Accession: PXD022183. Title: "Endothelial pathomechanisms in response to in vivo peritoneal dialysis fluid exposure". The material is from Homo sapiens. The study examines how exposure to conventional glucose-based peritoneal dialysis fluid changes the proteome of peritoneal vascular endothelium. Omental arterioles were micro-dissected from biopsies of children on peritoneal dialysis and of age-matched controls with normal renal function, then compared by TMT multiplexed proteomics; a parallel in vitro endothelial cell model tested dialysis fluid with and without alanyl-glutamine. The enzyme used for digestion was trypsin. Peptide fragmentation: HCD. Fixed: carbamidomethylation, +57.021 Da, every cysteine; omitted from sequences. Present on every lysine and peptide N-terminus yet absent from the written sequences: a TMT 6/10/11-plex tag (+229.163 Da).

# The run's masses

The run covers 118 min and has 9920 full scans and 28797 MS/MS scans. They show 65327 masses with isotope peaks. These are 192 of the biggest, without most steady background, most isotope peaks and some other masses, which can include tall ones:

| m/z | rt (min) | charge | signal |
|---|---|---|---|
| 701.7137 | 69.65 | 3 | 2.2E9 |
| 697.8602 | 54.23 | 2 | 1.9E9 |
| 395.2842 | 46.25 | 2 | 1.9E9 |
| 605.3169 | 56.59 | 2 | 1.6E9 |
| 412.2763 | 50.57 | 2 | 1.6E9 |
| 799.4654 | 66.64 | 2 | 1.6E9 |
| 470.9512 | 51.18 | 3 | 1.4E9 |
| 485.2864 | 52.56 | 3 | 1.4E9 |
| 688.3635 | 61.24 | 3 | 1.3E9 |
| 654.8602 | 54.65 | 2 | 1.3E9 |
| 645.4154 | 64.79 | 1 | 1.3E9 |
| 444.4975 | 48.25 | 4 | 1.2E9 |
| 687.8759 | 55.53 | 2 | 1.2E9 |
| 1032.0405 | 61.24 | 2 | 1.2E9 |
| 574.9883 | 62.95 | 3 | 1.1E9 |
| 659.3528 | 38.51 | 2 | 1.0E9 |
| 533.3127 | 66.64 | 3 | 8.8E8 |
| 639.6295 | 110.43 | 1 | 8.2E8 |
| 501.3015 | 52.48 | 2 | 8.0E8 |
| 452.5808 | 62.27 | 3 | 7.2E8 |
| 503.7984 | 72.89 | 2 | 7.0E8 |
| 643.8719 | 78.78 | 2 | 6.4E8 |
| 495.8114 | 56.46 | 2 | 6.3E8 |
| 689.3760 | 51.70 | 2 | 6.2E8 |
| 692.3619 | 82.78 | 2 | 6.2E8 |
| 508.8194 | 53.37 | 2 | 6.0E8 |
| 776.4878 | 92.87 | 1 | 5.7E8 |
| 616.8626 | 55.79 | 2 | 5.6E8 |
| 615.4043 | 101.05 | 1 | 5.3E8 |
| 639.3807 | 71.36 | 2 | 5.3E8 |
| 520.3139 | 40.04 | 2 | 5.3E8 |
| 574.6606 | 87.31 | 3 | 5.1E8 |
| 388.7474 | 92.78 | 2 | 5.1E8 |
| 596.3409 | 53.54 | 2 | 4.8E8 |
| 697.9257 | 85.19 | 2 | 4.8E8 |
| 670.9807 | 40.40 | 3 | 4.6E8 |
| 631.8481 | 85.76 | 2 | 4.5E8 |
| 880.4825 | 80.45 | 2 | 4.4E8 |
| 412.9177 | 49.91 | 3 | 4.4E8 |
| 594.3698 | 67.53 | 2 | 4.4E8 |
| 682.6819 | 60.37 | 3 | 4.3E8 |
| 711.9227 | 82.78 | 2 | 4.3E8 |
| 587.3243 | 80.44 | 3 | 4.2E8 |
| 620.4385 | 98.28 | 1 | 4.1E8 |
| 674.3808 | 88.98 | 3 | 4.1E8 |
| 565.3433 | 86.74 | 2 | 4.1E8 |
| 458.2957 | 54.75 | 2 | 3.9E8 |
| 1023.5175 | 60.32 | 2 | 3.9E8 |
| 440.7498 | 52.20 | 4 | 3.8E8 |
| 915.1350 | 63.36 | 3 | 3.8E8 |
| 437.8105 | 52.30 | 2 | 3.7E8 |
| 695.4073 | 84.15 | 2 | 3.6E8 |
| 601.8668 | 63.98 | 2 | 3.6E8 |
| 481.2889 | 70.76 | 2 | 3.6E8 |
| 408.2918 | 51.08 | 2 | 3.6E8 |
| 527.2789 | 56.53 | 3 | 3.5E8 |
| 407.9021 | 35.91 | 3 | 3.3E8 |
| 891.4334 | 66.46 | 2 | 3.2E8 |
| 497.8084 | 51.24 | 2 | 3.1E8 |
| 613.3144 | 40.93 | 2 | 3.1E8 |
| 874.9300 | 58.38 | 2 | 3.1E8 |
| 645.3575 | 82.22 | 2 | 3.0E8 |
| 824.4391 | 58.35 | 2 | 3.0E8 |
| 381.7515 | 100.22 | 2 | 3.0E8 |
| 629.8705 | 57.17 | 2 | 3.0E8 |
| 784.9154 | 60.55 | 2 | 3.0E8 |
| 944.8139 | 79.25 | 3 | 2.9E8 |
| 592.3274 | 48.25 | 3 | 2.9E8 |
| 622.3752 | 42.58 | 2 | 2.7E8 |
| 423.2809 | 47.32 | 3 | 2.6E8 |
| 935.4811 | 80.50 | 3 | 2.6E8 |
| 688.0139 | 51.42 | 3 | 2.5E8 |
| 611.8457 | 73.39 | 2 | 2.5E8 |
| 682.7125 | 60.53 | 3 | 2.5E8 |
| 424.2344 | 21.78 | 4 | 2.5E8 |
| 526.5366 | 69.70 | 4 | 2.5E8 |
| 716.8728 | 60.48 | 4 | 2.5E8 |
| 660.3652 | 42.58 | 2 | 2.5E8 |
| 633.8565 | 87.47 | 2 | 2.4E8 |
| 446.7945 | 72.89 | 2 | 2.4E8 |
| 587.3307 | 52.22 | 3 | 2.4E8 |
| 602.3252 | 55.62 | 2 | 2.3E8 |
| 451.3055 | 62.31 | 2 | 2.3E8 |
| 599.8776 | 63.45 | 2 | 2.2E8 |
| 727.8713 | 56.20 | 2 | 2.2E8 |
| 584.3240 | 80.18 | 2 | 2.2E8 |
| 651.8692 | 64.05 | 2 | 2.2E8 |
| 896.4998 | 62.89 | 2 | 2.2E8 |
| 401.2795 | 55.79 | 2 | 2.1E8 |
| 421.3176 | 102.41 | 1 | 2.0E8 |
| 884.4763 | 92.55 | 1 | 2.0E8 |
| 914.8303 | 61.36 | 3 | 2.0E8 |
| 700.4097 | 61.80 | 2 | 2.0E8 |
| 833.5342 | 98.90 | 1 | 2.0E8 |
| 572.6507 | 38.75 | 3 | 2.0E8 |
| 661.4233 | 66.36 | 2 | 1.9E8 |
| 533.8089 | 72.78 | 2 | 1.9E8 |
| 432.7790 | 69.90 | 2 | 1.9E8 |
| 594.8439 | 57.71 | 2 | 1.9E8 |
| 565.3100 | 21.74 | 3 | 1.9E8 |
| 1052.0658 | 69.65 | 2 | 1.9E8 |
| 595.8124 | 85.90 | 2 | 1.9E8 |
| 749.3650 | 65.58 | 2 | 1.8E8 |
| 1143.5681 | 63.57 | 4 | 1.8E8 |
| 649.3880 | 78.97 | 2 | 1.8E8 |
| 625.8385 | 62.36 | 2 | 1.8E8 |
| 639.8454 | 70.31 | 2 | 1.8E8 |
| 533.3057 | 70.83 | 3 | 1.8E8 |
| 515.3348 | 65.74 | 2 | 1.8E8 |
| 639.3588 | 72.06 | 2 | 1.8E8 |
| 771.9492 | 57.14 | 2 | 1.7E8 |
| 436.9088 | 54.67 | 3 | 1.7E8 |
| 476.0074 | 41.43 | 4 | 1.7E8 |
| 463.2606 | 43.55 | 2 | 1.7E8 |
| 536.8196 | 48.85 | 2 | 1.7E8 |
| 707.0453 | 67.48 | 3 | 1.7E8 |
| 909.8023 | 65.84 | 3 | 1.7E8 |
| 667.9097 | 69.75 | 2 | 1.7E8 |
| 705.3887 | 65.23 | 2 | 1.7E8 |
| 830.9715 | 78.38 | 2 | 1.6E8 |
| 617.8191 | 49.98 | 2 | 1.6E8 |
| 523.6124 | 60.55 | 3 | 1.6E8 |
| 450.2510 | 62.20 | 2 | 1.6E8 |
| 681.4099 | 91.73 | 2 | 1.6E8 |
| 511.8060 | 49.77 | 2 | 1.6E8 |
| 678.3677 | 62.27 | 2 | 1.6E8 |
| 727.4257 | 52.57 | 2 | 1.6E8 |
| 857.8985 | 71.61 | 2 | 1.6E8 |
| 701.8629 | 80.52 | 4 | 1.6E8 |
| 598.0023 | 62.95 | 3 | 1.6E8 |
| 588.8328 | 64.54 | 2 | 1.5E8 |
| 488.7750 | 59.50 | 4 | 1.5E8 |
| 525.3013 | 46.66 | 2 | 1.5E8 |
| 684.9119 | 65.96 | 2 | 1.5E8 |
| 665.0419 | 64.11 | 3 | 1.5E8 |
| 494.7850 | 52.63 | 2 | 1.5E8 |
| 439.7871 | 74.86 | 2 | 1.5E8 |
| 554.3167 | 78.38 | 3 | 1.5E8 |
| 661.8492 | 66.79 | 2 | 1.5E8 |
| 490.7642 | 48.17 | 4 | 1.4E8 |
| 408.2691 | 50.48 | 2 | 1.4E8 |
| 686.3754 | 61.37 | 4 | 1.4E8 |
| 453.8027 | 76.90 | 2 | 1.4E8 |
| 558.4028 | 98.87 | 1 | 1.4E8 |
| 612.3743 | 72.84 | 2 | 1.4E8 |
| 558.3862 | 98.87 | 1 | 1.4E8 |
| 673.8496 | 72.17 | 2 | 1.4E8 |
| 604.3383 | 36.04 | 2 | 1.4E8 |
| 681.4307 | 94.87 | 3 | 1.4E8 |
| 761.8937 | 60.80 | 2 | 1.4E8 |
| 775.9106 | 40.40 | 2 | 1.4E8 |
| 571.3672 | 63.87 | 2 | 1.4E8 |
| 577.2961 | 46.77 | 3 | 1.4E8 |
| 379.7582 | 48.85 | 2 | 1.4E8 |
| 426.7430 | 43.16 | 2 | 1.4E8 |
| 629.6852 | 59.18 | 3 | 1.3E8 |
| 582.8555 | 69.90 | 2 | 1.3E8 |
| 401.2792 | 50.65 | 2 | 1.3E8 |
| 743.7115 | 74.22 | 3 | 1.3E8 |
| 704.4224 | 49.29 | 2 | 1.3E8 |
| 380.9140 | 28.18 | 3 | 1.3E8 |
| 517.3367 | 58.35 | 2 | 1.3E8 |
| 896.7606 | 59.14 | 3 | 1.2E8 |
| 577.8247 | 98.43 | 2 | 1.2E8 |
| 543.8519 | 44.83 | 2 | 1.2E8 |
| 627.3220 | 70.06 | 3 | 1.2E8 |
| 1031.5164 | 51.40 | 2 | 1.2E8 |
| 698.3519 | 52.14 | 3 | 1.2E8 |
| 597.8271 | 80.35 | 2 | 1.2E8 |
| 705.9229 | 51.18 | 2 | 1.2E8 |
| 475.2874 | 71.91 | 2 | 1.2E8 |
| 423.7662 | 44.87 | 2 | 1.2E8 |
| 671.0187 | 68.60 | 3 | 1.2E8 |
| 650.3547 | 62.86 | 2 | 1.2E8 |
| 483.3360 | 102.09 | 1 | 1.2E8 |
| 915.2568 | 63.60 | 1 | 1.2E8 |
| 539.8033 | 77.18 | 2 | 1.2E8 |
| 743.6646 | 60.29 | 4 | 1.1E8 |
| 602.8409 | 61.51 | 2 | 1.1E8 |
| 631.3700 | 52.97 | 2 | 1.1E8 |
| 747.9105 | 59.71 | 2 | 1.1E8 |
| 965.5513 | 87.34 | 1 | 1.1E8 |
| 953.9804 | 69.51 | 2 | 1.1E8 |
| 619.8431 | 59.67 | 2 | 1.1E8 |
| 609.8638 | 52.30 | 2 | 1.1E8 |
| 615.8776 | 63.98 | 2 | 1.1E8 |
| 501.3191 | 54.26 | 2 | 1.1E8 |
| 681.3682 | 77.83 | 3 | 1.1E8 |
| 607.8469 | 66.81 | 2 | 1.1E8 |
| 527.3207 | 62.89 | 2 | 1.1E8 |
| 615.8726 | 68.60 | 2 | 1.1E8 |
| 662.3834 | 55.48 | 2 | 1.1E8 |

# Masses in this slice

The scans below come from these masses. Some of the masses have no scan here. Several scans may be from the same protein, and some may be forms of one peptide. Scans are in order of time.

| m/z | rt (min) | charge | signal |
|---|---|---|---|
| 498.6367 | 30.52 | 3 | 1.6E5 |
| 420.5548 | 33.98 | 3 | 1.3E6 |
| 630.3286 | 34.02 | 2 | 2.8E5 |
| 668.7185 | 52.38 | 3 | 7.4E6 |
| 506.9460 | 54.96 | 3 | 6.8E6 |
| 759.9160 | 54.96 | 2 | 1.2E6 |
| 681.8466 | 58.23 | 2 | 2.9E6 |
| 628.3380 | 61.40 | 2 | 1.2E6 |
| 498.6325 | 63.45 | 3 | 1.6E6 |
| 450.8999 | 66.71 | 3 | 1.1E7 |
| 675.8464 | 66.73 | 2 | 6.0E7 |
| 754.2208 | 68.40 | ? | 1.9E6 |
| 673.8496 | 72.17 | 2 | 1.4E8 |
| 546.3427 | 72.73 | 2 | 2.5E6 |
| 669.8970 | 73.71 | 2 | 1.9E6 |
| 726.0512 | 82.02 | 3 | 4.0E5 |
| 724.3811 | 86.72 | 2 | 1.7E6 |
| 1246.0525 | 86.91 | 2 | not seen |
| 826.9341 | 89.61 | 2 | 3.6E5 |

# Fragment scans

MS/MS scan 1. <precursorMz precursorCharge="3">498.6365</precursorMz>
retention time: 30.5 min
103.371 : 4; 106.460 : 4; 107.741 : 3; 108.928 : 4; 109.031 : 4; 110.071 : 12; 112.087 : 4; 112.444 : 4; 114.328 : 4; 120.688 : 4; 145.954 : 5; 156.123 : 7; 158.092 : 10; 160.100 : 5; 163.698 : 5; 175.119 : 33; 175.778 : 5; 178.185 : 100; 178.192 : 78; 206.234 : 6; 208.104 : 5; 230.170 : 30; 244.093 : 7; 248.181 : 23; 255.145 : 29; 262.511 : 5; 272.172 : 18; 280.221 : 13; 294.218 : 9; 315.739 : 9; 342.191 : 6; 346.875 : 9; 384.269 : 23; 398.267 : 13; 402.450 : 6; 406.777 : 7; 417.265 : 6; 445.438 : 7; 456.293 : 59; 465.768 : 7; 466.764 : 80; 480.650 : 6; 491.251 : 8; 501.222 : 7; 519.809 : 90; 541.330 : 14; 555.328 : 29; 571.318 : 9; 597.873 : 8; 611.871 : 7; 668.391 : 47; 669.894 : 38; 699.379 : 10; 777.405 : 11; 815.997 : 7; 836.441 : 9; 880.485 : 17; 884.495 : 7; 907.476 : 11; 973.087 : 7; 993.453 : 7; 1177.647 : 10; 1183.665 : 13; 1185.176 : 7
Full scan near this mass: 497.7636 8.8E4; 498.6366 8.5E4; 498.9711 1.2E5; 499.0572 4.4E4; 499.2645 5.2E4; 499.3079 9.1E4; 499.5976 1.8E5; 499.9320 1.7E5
Candidate: KAHQDALPR [firm, 99%]
From: Carnitine O-acetyltransferase (CRAT, P43155)
Annotated peaks: 519.809: b5++ | 456.293: y4 | 175.119: y1 | 230.170: intact tag | 255.145: y2-NH3 | 555.328: b6++ | 272.172: y2 | 398.267: b3++ | 110.071: H immonium | 907.476: y8 | 699.379: y6 | 158.092: y1-NH3 | 836.441: y7 | 571.318: y5 | 294.218: b1++ | 611.871: b7++ | 112.087: R-NH3 immonium

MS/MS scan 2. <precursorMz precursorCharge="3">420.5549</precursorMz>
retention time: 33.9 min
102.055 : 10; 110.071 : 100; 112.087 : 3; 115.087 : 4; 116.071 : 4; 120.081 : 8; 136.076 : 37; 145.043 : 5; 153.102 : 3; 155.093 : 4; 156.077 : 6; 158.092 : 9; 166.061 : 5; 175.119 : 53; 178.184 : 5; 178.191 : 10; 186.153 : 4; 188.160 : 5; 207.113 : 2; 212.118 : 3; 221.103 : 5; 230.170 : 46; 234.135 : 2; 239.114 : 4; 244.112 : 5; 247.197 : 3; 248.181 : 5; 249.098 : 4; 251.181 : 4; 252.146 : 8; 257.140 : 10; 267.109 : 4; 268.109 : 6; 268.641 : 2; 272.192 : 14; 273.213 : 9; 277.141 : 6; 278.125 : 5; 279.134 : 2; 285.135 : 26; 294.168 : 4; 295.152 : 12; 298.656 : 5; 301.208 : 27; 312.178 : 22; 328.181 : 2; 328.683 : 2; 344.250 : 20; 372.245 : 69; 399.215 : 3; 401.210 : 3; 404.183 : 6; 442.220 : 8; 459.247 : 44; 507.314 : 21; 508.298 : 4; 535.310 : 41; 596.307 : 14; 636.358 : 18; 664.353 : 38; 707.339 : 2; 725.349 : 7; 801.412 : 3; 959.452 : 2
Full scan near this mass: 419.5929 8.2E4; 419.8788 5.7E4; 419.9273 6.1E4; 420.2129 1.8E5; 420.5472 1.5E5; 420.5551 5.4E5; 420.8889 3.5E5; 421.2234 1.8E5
Candidate: AAYEHFHR [firm, 99%]
From: Periplakin (PPL, O60437)
Annotated peaks: 110.071: H immonium | 372.245: b2 | 175.119: y1 | 230.170: intact tag | 459.247: y3 | 535.310: b3 | 664.353: b4 | 136.076: Y immonium | 301.208: b1 | 285.135: HF internal | 312.178: y2 | 507.314: a3 | 344.250: a2 | 636.358: a4 | 596.307: y4 | 295.152: y2-NH3 | 257.140: HF-CO internal | 102.055: E immonium | 273.213: a1 | 158.092: y1-NH3 | 120.081: F immonium | 442.220: y3-NH3 | 725.349: y5 | 298.656: y4++ | 267.109: EH internal | 249.098: EH-H2O internal | 239.114: EH-CO internal | 294.168: y2-H2O | 112.087: R-NH3 immonium | 401.210: b5++ | 801.412: b5 | 707.339: y5-H2O | 959.452: y7

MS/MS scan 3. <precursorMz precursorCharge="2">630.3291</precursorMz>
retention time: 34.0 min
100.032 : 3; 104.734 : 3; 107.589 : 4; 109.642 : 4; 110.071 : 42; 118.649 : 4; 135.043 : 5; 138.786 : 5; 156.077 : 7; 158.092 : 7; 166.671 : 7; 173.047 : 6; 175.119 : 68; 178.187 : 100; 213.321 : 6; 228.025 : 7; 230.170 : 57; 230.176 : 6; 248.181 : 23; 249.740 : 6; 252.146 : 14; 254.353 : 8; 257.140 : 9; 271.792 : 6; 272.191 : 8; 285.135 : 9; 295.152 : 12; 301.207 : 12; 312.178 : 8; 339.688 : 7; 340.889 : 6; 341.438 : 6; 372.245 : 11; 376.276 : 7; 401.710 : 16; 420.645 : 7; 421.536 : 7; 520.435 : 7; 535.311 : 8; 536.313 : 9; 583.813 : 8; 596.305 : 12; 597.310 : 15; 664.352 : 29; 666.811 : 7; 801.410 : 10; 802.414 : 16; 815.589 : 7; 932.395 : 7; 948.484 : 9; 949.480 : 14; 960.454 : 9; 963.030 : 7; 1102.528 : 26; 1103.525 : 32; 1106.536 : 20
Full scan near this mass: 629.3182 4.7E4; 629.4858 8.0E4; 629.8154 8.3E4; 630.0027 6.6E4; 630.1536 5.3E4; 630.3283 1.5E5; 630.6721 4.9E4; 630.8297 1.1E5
The same neutral mass as scan 2, in a different charge state and at about the same time. The peaks in common include scan 2's b1, b2, b3, b4, b5, y1, y2 and y4.
Candidate: AAYEHFHR [firm, 99%]
From: Periplakin (PPL, O60437)
Annotated peaks: 175.119: y1 | 230.170: intact tag | 110.071: H immonium | 664.352: b4 | 596.305: y4 | 301.207: b1 | 295.152: y2-NH3 | 372.245: b2 | 801.410: b5 | 948.484: b6 | 312.178: y2 | 535.311: b3 | 158.092: y1-NH3

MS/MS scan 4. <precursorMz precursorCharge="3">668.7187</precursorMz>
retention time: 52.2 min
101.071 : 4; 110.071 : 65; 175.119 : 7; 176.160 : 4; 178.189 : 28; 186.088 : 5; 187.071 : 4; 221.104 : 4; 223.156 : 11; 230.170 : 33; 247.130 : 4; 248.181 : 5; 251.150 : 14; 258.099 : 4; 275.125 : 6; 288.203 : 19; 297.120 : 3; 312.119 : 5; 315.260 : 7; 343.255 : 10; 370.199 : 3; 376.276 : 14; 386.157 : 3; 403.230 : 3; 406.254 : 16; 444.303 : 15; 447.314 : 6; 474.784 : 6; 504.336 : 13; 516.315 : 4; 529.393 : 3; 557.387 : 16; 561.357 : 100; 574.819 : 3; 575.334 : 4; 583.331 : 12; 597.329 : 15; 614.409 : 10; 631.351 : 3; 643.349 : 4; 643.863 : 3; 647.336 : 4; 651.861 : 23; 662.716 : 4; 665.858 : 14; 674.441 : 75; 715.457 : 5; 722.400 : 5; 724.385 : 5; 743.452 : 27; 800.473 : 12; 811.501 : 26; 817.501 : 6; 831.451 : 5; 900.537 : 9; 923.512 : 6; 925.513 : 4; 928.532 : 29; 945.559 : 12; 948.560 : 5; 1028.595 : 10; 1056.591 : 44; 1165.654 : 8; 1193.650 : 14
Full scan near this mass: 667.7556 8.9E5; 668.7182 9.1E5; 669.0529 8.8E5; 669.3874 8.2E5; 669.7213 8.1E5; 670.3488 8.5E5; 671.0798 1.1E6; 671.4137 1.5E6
Candidate: LTIGEGQQHHLGGAK [firm, 99%]
From: Fibrinogen gamma chain (FGG, P02679)
Annotated peaks: 561.357: y4 | 674.441: y5 | 110.071: H immonium | 1056.591: b8 | 230.170: intact tag | 928.532: b7 | 743.452: b5 | 811.501: y6 | 557.387: b3 | 406.254: y6++ | 597.329: b9++ | 444.303: b2 | 376.276: y1 | 1193.650: b9 | 251.150: HL internal | 665.858: b10++ | 504.336: y3 | 800.473: b6 | 223.156: HL-CO internal | 614.409: b4 | 1028.595: a8 | 343.255: b1 | 900.537: a7 | 1165.654: a9 | 315.260: a1 | 275.125: HH internal | 474.784: y7++ | 447.314: y2 | 724.385: y12++ | 186.088: GQ internal | 831.451: y14++ | 715.457: a5 | 948.560: y7 | 722.400: b11++ | 247.130: HH-CO internal | 187.071: GE internal | 662.716: p-H2O+++ | 101.071: Q immonium | 631.351: y10++ | 529.393: a3

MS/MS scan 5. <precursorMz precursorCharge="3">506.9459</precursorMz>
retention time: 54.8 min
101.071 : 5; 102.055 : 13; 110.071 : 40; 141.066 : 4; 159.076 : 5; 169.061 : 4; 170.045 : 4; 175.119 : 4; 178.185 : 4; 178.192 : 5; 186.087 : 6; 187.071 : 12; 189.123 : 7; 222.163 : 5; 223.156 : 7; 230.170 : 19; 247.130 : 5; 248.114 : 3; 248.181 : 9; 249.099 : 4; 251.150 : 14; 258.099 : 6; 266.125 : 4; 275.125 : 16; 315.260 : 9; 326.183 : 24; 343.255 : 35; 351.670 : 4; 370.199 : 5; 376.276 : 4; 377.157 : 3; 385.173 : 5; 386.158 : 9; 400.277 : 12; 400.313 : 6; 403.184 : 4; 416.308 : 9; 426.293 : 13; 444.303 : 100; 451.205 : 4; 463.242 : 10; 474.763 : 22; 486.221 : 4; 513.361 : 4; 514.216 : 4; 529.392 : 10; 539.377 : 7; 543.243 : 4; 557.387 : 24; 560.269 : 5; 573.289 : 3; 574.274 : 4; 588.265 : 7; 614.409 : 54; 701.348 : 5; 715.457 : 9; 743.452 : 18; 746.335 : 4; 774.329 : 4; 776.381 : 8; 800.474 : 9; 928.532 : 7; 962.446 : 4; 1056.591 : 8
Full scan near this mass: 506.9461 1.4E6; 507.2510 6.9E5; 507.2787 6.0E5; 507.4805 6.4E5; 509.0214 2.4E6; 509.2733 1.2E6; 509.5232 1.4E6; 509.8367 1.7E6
Compared with scan 4, this peptide measures about 485.32 Da lighter. Shared peaks include scan 4's b1, b2, b3, b4, b5, b6, b7 and b8. Moved by the same mass: scan 4's y5 to 189.123 (y2 here), y6 to 326.183 (y3 here), y7 to 463.242 (y4 here).
Candidate: LTIGEGQQHHLG [firm, 99%]
From: Fibrinogen gamma chain (FGG, P02679)
Annotated peaks: 444.303: b2 | 614.409: b4 | 110.071: H immonium | 343.255: b1 | 557.387: b3 | 326.183: y3 | 230.170: intact tag | 743.452: b5 | 275.125: HH internal | 251.150: HL internal | 426.293: b2-H2O | 102.055: E immonium | 187.071: GE internal | 529.392: a3 | 463.242: y4 | 800.474: b6 | 416.308: a2 | 315.260: a1 | 715.457: a5 | 1056.591: b8 | 776.381: y7 | 189.123: y2 | 539.377: b3-H2O | 223.156: HL-CO internal | 928.532: b7 | 186.087: GQ internal | 247.130: HH-CO internal | 101.071: Q immonium | 159.076: GE-CO internal | 451.205: GQQH internal | 574.274: y5-NH3 | 266.125: QH internal | 169.061: GE-H2O internal | 403.184: QHH internal | 962.446: y9 | 351.670: y6-NH3++

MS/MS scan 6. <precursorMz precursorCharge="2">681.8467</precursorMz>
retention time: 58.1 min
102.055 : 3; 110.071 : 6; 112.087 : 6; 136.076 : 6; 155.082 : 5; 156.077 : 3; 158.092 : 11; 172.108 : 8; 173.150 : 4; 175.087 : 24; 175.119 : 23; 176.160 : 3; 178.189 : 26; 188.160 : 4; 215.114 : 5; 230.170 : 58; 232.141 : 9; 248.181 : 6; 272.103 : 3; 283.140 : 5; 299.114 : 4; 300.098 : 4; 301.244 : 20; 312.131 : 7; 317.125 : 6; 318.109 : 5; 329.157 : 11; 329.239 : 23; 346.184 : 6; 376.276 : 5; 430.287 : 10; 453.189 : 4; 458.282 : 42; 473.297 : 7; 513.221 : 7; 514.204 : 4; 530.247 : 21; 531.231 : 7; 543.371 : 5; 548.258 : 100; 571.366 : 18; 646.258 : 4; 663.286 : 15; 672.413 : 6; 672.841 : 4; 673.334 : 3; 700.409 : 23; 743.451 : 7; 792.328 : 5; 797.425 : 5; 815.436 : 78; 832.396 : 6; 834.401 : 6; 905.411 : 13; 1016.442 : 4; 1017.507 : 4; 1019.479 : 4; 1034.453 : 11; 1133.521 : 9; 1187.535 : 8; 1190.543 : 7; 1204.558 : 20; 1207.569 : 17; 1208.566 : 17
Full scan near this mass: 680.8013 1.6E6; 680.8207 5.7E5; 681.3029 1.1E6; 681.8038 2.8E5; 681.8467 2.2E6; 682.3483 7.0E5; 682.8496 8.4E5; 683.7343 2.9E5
Candidate: VELEDW(+15.99)NGR [good, 90%]
From: Fibrinogen gamma chain (FGG, P02679)
Annotated peaks: 548.258: y4 | 815.436: b5 | 230.170: intact tag | 458.282: b2 | 329.239: b1 | 175.119: y1 | 700.409: b4 | 530.247: y4-H2O | 301.244: a1 | 571.366: b3 | 663.286: y5 | 905.411: y7 | 1034.453: y8 | 158.092: y1-NH3 | 329.157: y3-NH3 | 430.287: a2 | 232.141: y2 | 531.231: y4-NH3 | 317.125: W(+15.99)N internal | 346.184: y3 | 112.087: R-NH3 immonium | 672.413: a4 | 792.328: y6 | 215.114: y2-NH3 | 797.425: b5-H2O | 318.109: DW(+15.99) internal | 543.371: a3 | 672.841: p-H2O++ | 1017.507: b6 | 1016.442: y8-H2O | 646.258: y5-NH3 | 673.334: p-NH3++ | 102.055: E immonium

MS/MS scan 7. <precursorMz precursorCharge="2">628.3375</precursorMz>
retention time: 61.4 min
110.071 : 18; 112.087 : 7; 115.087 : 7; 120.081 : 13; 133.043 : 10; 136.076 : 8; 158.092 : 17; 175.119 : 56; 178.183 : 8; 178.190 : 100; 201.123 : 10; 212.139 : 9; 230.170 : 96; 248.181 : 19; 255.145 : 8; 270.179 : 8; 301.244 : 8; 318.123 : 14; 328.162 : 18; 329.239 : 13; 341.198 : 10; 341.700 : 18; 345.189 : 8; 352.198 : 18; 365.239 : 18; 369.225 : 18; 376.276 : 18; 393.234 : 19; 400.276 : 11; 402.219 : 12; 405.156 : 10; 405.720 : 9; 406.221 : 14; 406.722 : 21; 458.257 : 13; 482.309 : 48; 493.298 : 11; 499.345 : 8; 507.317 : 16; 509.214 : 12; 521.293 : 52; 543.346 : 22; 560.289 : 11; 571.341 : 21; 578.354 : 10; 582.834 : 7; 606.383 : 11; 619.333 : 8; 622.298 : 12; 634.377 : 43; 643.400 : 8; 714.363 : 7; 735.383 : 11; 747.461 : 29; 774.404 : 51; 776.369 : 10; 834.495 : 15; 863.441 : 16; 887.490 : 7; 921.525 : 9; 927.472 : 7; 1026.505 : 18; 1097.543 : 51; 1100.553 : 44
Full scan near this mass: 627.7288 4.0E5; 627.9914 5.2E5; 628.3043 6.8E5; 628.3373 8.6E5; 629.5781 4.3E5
Candidate: YQILSSCR [firm, 99%]
From: Carnitine O-acetyltransferase (CRAT, P43155)
Annotated peaks: 230.170: intact tag | 175.119: y1 | 521.293: b2 | 634.377: b3 | 747.461: b4 | 393.234: b1 | 365.239: a1 | 158.092: y1-NH3 | 863.441: y7 | 834.495: b5 | 318.123: y2-NH3 | 622.298: y5 | 509.214: y4 | 606.383: a3 | 735.383: y6 | 493.298: a2 | 133.043: C(cam) immonium | 405.156: y3-NH3 | 921.525: b6 | 136.076: Y immonium | 619.333: p-H2O++ | 112.087: R-NH3 immonium

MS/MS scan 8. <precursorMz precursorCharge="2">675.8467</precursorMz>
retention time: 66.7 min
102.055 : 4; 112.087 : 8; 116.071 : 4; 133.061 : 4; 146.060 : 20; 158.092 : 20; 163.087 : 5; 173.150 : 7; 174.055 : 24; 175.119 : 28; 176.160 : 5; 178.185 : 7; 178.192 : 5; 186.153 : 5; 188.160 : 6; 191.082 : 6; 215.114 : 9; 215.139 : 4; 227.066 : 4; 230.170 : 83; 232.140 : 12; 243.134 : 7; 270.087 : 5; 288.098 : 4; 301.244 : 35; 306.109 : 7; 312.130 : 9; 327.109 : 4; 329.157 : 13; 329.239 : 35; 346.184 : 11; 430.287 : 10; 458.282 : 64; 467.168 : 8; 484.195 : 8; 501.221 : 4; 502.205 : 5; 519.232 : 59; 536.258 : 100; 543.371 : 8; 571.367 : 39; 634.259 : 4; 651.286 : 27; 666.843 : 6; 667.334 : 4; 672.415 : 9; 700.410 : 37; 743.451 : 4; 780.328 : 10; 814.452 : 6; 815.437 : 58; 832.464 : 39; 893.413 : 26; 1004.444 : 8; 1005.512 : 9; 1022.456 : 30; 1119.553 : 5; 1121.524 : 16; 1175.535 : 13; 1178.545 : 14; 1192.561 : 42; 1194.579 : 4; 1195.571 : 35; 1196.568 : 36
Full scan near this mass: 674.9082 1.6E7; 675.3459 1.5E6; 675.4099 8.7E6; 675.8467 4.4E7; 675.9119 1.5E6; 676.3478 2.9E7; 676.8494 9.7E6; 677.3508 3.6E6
Compared with scan 6, the neutral mass is about 12.00 Da lighter. The peaks in common include that scan's b1, b2, b3, b4, b5, y1, y2 and y3. Moved by the same mass: scan 6's b6 to 1005.512, y4 to 536.258, y5 to 651.286, y6 to 780.328, y7 to 893.413.
Candidate: VELEDW(+3.99)NGR [good, 90%]
From: Fibrinogen gamma chain (FGG, P02679)
Annotated peaks: 536.258: y4 | 230.170: intact tag | 458.282: b2 | 519.232: y4-NH3 | 815.437: b5 | 571.367: b3 | 700.410: b4 | 301.244: a1 | 329.239: b1 | 1022.456: y8 | 175.119: y1 | 651.286: y5 | 893.413: y7 | 158.092: y1-NH3 | 329.157: y3-NH3 | 232.140: y2 | 346.184: y3 | 430.287: a2 | 780.328: y6 | 1005.512: b6 | 672.415: a4 | 215.114: y2-NH3 | 1004.444: y8-H2O | 543.371: a3 | 112.087: R-NH3 immonium | 243.134: EL internal | 306.109: DW(+3.99) internal | 666.843: p-H2O++ | 1119.553: b7 | 634.259: y5-NH3 | 667.334: p-NH3++ | 215.139: EL-CO internal | 102.055: E immonium

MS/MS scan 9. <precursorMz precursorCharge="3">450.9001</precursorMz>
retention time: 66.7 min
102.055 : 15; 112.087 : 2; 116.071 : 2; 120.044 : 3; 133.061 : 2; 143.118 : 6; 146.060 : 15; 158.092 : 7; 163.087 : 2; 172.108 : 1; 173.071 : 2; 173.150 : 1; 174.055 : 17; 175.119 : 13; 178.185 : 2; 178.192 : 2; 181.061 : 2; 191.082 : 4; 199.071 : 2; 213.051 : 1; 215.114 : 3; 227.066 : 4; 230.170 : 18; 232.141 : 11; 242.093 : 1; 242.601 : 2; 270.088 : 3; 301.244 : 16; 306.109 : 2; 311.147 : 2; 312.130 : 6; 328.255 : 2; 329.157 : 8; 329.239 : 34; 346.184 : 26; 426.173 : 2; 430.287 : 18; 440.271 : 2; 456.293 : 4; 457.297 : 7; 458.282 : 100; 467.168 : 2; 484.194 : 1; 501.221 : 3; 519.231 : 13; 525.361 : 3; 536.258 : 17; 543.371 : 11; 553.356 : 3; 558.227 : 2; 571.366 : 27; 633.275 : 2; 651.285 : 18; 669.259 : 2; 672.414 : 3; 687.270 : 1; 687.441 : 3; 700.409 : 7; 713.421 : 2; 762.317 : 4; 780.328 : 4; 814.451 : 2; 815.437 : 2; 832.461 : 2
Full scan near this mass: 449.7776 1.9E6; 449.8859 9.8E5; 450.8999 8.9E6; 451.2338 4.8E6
Same neutral mass as scan 8, in a different charge state and at about the same time. The peaks in common include that scan's b4, b5, y1, y2, y3, y4, y5 and y6.
Candidate: VELEDW(+3.99)NGR [good, 90%]
From: Fibrinogen gamma chain (FGG, P02679)
Annotated peaks: 458.282: b2 | 329.239: b1 | 571.366: b3 | 346.184: y3 | 230.170: intact tag | 430.287: a2 | 651.285: y5 | 536.258: y4 | 301.244: a1 | 102.055: E immonium | 519.231: y4-NH3 | 175.119: y1 | 232.141: y2 | 543.371: a3 | 329.157: y3-NH3 | 158.092: y1-NH3 | 700.409: b4 | 762.317: y6-H2O | 780.328: y6 | 672.414: a4 | 215.114: y2-NH3 | 553.356: b3-H2O | 306.109: DW(+3.99) internal | 815.437: b5 | 633.275: y5-H2O | 440.271: b2-H2O | 112.087: R-NH3 immonium

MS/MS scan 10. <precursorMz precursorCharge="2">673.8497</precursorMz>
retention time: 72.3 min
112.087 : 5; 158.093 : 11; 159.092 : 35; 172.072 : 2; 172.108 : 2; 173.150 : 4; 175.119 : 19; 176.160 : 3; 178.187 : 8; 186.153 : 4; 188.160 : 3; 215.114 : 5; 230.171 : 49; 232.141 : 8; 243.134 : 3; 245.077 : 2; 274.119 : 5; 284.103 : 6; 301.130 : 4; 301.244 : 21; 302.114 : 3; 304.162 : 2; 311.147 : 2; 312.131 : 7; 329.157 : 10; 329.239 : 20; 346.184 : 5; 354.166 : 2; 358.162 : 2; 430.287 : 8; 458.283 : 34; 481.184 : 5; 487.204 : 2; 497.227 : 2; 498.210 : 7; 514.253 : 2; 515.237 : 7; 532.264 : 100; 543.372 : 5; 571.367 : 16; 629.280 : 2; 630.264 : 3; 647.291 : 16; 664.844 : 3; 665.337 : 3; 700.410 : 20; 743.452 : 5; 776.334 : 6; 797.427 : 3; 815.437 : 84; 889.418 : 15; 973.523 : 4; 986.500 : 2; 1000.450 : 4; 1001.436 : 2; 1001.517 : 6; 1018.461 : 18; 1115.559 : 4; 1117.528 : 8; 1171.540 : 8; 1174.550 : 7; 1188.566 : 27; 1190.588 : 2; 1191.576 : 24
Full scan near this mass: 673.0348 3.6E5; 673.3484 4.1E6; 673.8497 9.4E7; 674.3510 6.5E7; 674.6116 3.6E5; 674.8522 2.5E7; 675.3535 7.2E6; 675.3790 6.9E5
Against scan 9, the neutral mass is about 3.99 Da lighter. Recurring here: that scan's b1, b2, b3, b4, b5, y1, y2 and y3. Shifted by that mass: scan 9's y4 to 532.264, y5 to 647.291, y6 to 776.334.
Candidate: VELEDWNGR [firm, 99%]
From: Fibrinogen gamma chain (FGG, P02679)
Annotated peaks: 532.264: y4 | 815.437: b5 | 230.171: intact tag | 159.092: W immonium | 458.283: b2 | 301.244: a1 | 700.410: b4 | 329.239: b1 | 175.119: y1 | 1018.461: y8 | 571.367: b3 | 647.291: y5 | 889.418: y7 | 158.093: y1-NH3 | 329.157: y3-NH3 | 232.141: y2 | 430.287: a2 | 515.237: y4-NH3 | 776.334: y6 | 1001.517: b6 | 543.372: a3 | 112.087: R-NH3 immonium | 346.184: y3 | 215.114: y2-NH3 | 274.119: DW-CO internal | 1000.450: y8-H2O | 973.523: a6 | 301.130: WN internal | 1115.559: b7 | 630.264: y5-NH3 | 665.337: p-NH3++ | 797.427: b5-H2O | 302.114: DW internal | 664.844: p-H2O++ | 243.134: EL internal | 487.204: ELED internal | 514.253: y4-H2O | 358.162: LED internal | 245.077: ED internal | 629.280: y5-H2O | 172.072: NG internal | 1001.436: y8-NH3

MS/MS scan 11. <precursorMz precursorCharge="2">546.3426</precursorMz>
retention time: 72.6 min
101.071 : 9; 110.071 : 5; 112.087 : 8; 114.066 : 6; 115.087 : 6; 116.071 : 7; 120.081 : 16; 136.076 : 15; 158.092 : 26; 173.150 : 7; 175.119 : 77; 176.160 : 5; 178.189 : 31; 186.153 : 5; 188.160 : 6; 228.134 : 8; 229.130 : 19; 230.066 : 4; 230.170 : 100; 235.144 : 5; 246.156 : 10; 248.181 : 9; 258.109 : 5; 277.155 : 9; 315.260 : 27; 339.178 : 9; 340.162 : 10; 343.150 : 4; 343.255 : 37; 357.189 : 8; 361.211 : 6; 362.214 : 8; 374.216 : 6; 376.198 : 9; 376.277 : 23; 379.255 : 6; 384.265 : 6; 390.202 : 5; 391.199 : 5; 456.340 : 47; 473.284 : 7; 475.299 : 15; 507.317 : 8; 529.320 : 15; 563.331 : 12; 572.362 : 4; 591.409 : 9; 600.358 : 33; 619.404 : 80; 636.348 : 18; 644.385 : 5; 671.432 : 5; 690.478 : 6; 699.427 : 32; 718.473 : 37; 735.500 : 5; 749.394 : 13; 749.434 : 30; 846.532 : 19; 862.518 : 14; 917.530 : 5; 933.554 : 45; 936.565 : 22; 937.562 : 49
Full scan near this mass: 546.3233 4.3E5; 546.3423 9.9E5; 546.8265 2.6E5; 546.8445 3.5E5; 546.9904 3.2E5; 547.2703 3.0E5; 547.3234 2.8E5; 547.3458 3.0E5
Candidate: LLYVQAR [firm, 99%]
From: Talin-1 (TLN1, Q9Y490) (or a close relative)
Annotated peaks: 230.170: intact tag | 619.404: b3 | 175.119: y1 | 456.340: b2 | 343.255: b1 | 718.473: b4 | 749.434: y6 | 315.260: a1 | 158.092: y1-NH3 | 229.130: y2-NH3 | 846.532: b5 | 636.348: y5 | 136.076: Y immonium | 246.156: y2 | 101.071: Q immonium | 591.409: a3 | 277.155: LY internal | 357.189: y3-NH3 | 112.087: R-NH3 immonium | 228.134: VQ internal | 473.284: y4 | 374.216: y3 | 690.478: a4 | 391.199: YVQ internal

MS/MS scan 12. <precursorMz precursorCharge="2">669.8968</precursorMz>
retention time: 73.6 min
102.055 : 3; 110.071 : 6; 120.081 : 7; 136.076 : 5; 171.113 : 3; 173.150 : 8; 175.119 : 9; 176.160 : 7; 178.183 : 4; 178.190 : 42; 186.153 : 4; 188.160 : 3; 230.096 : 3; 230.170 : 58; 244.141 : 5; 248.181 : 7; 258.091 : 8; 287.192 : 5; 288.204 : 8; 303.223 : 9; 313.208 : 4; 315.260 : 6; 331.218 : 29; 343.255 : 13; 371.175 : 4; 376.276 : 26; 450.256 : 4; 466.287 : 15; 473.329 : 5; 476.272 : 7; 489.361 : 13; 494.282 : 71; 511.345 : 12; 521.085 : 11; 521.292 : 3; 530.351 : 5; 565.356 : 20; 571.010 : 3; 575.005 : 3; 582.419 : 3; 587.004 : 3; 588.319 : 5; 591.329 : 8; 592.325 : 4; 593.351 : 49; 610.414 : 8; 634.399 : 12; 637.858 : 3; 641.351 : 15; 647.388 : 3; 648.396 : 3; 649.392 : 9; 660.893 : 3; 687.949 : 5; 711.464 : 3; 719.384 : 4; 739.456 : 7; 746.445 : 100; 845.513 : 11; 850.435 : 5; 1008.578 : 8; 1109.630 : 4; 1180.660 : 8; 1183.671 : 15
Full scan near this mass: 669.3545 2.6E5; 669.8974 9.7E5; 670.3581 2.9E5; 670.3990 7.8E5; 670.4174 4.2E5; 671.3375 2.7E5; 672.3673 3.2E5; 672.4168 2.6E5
Candidate: TYVPCLK [firm, 99%]
From: Large ribosomal subunit protein uL24m (MRPL24, Q96A35)
Annotated peaks: 746.445: y4 | 494.282: b2 | 230.170: intact tag | 593.351: b3 | 331.218: b1 | 376.276: y1 | 565.356: a3 | 466.287: a2 | 489.361: y2 | 845.513: y5 | 649.392: y3 | 303.223: a1 | 258.091: PC internal | 1008.578: y6 | 476.272: b2-H2O | 850.435: b5 | 136.076: Y immonium | 371.175: PCL internal | 660.893: p-H2O++ | 230.096: PC-CO internal

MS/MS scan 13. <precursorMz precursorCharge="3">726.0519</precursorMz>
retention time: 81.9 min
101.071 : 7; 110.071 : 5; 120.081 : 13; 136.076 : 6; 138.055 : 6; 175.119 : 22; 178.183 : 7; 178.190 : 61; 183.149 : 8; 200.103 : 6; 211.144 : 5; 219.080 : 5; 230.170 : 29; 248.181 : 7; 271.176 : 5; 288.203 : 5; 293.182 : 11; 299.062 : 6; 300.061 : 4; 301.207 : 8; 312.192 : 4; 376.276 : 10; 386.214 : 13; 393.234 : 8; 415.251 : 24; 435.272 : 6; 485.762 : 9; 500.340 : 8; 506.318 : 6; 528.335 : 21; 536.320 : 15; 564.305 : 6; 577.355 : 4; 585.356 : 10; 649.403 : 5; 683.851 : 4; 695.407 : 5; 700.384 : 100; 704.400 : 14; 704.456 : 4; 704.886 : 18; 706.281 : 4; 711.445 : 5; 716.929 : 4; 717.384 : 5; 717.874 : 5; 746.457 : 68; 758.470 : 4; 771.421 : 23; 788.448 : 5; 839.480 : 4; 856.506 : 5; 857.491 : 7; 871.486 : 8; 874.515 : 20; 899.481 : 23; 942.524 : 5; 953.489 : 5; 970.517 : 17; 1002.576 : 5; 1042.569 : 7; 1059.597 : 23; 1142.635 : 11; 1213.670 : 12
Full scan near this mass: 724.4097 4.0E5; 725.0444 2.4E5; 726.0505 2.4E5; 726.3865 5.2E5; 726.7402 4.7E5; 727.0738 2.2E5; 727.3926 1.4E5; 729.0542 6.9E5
Candidate: ANIGDAQAM(+15.99)GQQPITFLR [firm, 99%]
From: Alanine aminotransferase 2 (GPT2, Q8TD30)
Annotated peaks: 700.384: b5 | 746.457: y6 | 230.170: intact tag | 415.251: b2 | 771.421: b6 | 1059.597: y9 | 899.481: b7 | 175.119: y1 | 528.335: b3 | 874.515: y7 | 970.517: b8 | 536.320: y4 | 120.081: F immonium | 1213.670: y11-CH4SO | 1142.635: y10-CH4SO | 585.356: b4 | 183.149: PI-CO internal | 301.207: b1 | 500.340: a3 | 871.486: a7 | 857.491: y7-NH3 | 1042.569: y9-NH3 | 101.071: Q immonium | 200.103: AQ internal | 435.272: y3 | 1002.576: y8 | 211.144: PI internal | 288.203: y2 | 953.489: b8-NH3 | 219.080: AM(+15.99) internal | 649.403: y5 | 856.506: y7-H2O | 942.524: a8 | 271.176: y2-NH3 | 312.192: PIT internal

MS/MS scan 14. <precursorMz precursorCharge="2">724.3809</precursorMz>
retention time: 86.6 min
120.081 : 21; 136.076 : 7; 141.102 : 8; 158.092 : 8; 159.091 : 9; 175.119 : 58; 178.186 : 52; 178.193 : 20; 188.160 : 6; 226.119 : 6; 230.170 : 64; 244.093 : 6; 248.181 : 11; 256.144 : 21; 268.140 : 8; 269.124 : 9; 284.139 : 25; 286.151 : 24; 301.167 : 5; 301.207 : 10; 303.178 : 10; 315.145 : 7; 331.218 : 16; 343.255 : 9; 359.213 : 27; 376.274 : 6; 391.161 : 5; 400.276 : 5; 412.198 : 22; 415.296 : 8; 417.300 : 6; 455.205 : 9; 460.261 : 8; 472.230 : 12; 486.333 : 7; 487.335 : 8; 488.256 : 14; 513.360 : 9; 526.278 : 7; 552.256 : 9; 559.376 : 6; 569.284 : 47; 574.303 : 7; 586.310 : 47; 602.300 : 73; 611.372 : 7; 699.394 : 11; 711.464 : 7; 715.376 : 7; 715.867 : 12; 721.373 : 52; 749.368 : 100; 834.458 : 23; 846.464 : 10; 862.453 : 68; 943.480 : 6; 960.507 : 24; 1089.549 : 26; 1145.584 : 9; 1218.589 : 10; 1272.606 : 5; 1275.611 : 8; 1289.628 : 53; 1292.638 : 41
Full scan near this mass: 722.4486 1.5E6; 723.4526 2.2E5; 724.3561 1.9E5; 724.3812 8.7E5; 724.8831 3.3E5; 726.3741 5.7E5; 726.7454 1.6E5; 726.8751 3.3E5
Candidate: EENFLPWQR [firm, 99%]
From: Glutamyl aminopeptidase (ENPEP, Q07075)
Annotated peaks: 749.368: b4 | 602.300: b3 | 862.453: b5 | 230.170: intact tag | 175.119: y1 | 721.373: a4 | 586.310: y4 | 569.284: y4-NH3 | 359.213: b1 | 1089.549: y8 | 284.139: PW internal | 960.507: y7 | 286.151: y2-NH3 | 834.458: a5 | 412.198: PWQ internal | 120.081: F immonium | 256.144: PW-CO internal | 331.218: a1 | 488.256: b2 | 715.867: p-NH3++ | 472.230: y3-NH3 | 699.394: y5 | 846.464: y6 | 303.178: y2 | 1145.584: b7 | 159.091: W immonium | 460.261: a2 | 158.092: y1-NH3 | 715.376: p-H2O++ | 315.145: WQ internal | 574.303: a3 | 244.093: EN internal | 943.480: y7-NH3 | 391.161: ENF internal

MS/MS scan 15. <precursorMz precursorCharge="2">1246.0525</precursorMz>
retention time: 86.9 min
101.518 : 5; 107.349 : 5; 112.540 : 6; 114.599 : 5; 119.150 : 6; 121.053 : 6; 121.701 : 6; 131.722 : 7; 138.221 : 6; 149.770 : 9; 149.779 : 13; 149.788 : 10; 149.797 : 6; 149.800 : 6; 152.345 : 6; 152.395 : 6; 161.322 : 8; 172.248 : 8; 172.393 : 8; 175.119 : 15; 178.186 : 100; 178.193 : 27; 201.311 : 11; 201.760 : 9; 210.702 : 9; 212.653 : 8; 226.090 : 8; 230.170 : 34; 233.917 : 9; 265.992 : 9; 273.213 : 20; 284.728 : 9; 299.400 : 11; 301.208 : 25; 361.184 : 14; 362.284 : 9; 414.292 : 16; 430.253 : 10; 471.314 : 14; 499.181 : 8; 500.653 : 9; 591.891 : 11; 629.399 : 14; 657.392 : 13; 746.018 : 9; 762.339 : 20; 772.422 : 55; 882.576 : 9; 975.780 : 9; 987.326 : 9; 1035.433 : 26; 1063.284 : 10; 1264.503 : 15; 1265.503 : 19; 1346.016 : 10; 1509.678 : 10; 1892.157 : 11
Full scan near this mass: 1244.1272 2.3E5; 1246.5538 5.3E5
Candidate: ALGWDWGPDGGDSGEGSAGEGER [good, 90%]
From: Long-chain fatty acid transport protein 3 (SLC27A3, Q5K4L6)
Annotated peaks: 772.422: b5 | 230.170: intact tag | 1035.433: y11 | 301.208: b1 | 762.339: y8 | 273.213: a1 | 1265.503: y14 isotope | 414.292: b2 | 175.119: y1 | 1264.503: y14 | 629.399: a4 | 361.184: y3 | 471.314: b3 | 657.392: b4

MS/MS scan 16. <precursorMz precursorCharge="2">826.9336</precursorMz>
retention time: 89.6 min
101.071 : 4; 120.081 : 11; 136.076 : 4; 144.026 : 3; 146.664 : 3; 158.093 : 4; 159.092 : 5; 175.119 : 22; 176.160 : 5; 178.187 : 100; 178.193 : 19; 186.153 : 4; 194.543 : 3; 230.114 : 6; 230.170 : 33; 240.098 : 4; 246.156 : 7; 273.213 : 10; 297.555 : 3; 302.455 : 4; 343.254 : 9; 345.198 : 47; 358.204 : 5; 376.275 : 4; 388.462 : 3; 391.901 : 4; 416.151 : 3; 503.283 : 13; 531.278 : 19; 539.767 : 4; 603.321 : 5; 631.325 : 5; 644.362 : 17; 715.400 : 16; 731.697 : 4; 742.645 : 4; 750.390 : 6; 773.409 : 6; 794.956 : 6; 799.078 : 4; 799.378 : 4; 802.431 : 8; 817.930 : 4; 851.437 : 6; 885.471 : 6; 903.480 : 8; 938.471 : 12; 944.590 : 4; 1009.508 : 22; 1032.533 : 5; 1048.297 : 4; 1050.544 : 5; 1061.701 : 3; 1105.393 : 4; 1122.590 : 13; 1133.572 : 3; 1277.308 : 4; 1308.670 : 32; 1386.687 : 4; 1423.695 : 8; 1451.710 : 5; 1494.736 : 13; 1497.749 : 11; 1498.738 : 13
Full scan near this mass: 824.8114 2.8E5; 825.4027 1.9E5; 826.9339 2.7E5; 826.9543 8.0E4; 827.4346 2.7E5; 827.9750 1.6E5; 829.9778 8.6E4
Candidate: DWLASTFTQQAR [firm, 99%]
From: Dual specificity calcium/calmodulin-dependent 3',5'-cyclic nucleotide phosphodiesterase 1B (PDE1B, Q01064)
Annotated peaks: 345.198: b1 | 230.170: intact tag | 1308.670: y11 | 175.119: y1 | 1009.508: y9 | 531.278: b2 | 644.362: b3 | 715.400: b4 | 1122.590: y10 | 503.283: a2 | 938.471: y8 | 120.081: F immonium | 802.431: b5 | 903.480: b6 | 246.156: y2 | 851.437: y7 | 885.471: b6-H2O | 750.390: y6 | 230.114: TQ internal | 159.092: W immonium | 1032.533: b7-H2O | 603.321: y5 | 1050.544: b7 | 817.930: p-H2O++ | 158.093: y1-NH3 | 101.071: Q immonium

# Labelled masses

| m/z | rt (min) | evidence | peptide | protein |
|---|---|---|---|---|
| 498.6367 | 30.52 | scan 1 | KAHQDALPR | CRAT |
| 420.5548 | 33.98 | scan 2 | AAYEHFHR | PPL |
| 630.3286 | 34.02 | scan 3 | AAYEHFHR | PPL |
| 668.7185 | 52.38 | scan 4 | LTIGEGQQHHLGGAK | FGG |
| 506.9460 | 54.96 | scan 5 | LTIGEGQQHHLG | FGG |
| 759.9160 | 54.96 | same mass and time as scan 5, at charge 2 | LTIGEGQQHHLG | FGG |
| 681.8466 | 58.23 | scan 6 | VELEDW(+15.99)NGR | FGG |
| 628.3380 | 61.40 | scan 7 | YQILSSCR | CRAT |
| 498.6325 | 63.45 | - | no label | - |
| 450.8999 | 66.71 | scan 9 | VELEDW(+3.99)NGR | FGG |
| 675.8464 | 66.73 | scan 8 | VELEDW(+3.99)NGR | FGG |
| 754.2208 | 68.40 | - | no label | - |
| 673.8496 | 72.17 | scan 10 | VELEDWNGR | FGG |
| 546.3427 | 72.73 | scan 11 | LLYVQAR | TLN1 (or a close relative) |
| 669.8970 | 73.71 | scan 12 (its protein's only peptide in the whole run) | TYVPCLK | MRPL24 (rests on one peptide) |
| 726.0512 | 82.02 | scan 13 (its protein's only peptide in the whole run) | ANIGDAQAM(+15.99)GQQPITFLR | GPT2 (rests on one peptide) |
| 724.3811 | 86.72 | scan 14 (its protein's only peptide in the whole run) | EENFLPWQR | ENPEP (rests on one peptide) |
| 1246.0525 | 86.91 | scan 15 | ALGWDWGPDGGDSGEGSAGEGER | SLC27A3 |
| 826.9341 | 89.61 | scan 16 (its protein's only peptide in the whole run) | DWLASTFTQQAR | PDE1B (rests on one peptide) |

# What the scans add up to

- Scans 1 and 7: 2 peptides of Carnitine O-acetyltransferase (CRAT, P43155). These scans cover residues 29-37 and 174-181 of its 626 residues.
- Scans 4, 5, 6, 8, 9 and 10: 3 peptides of Fibrinogen gamma chain (FGG, P02679). These scans cover residues 274-282 and 418-432 of its 453 residues.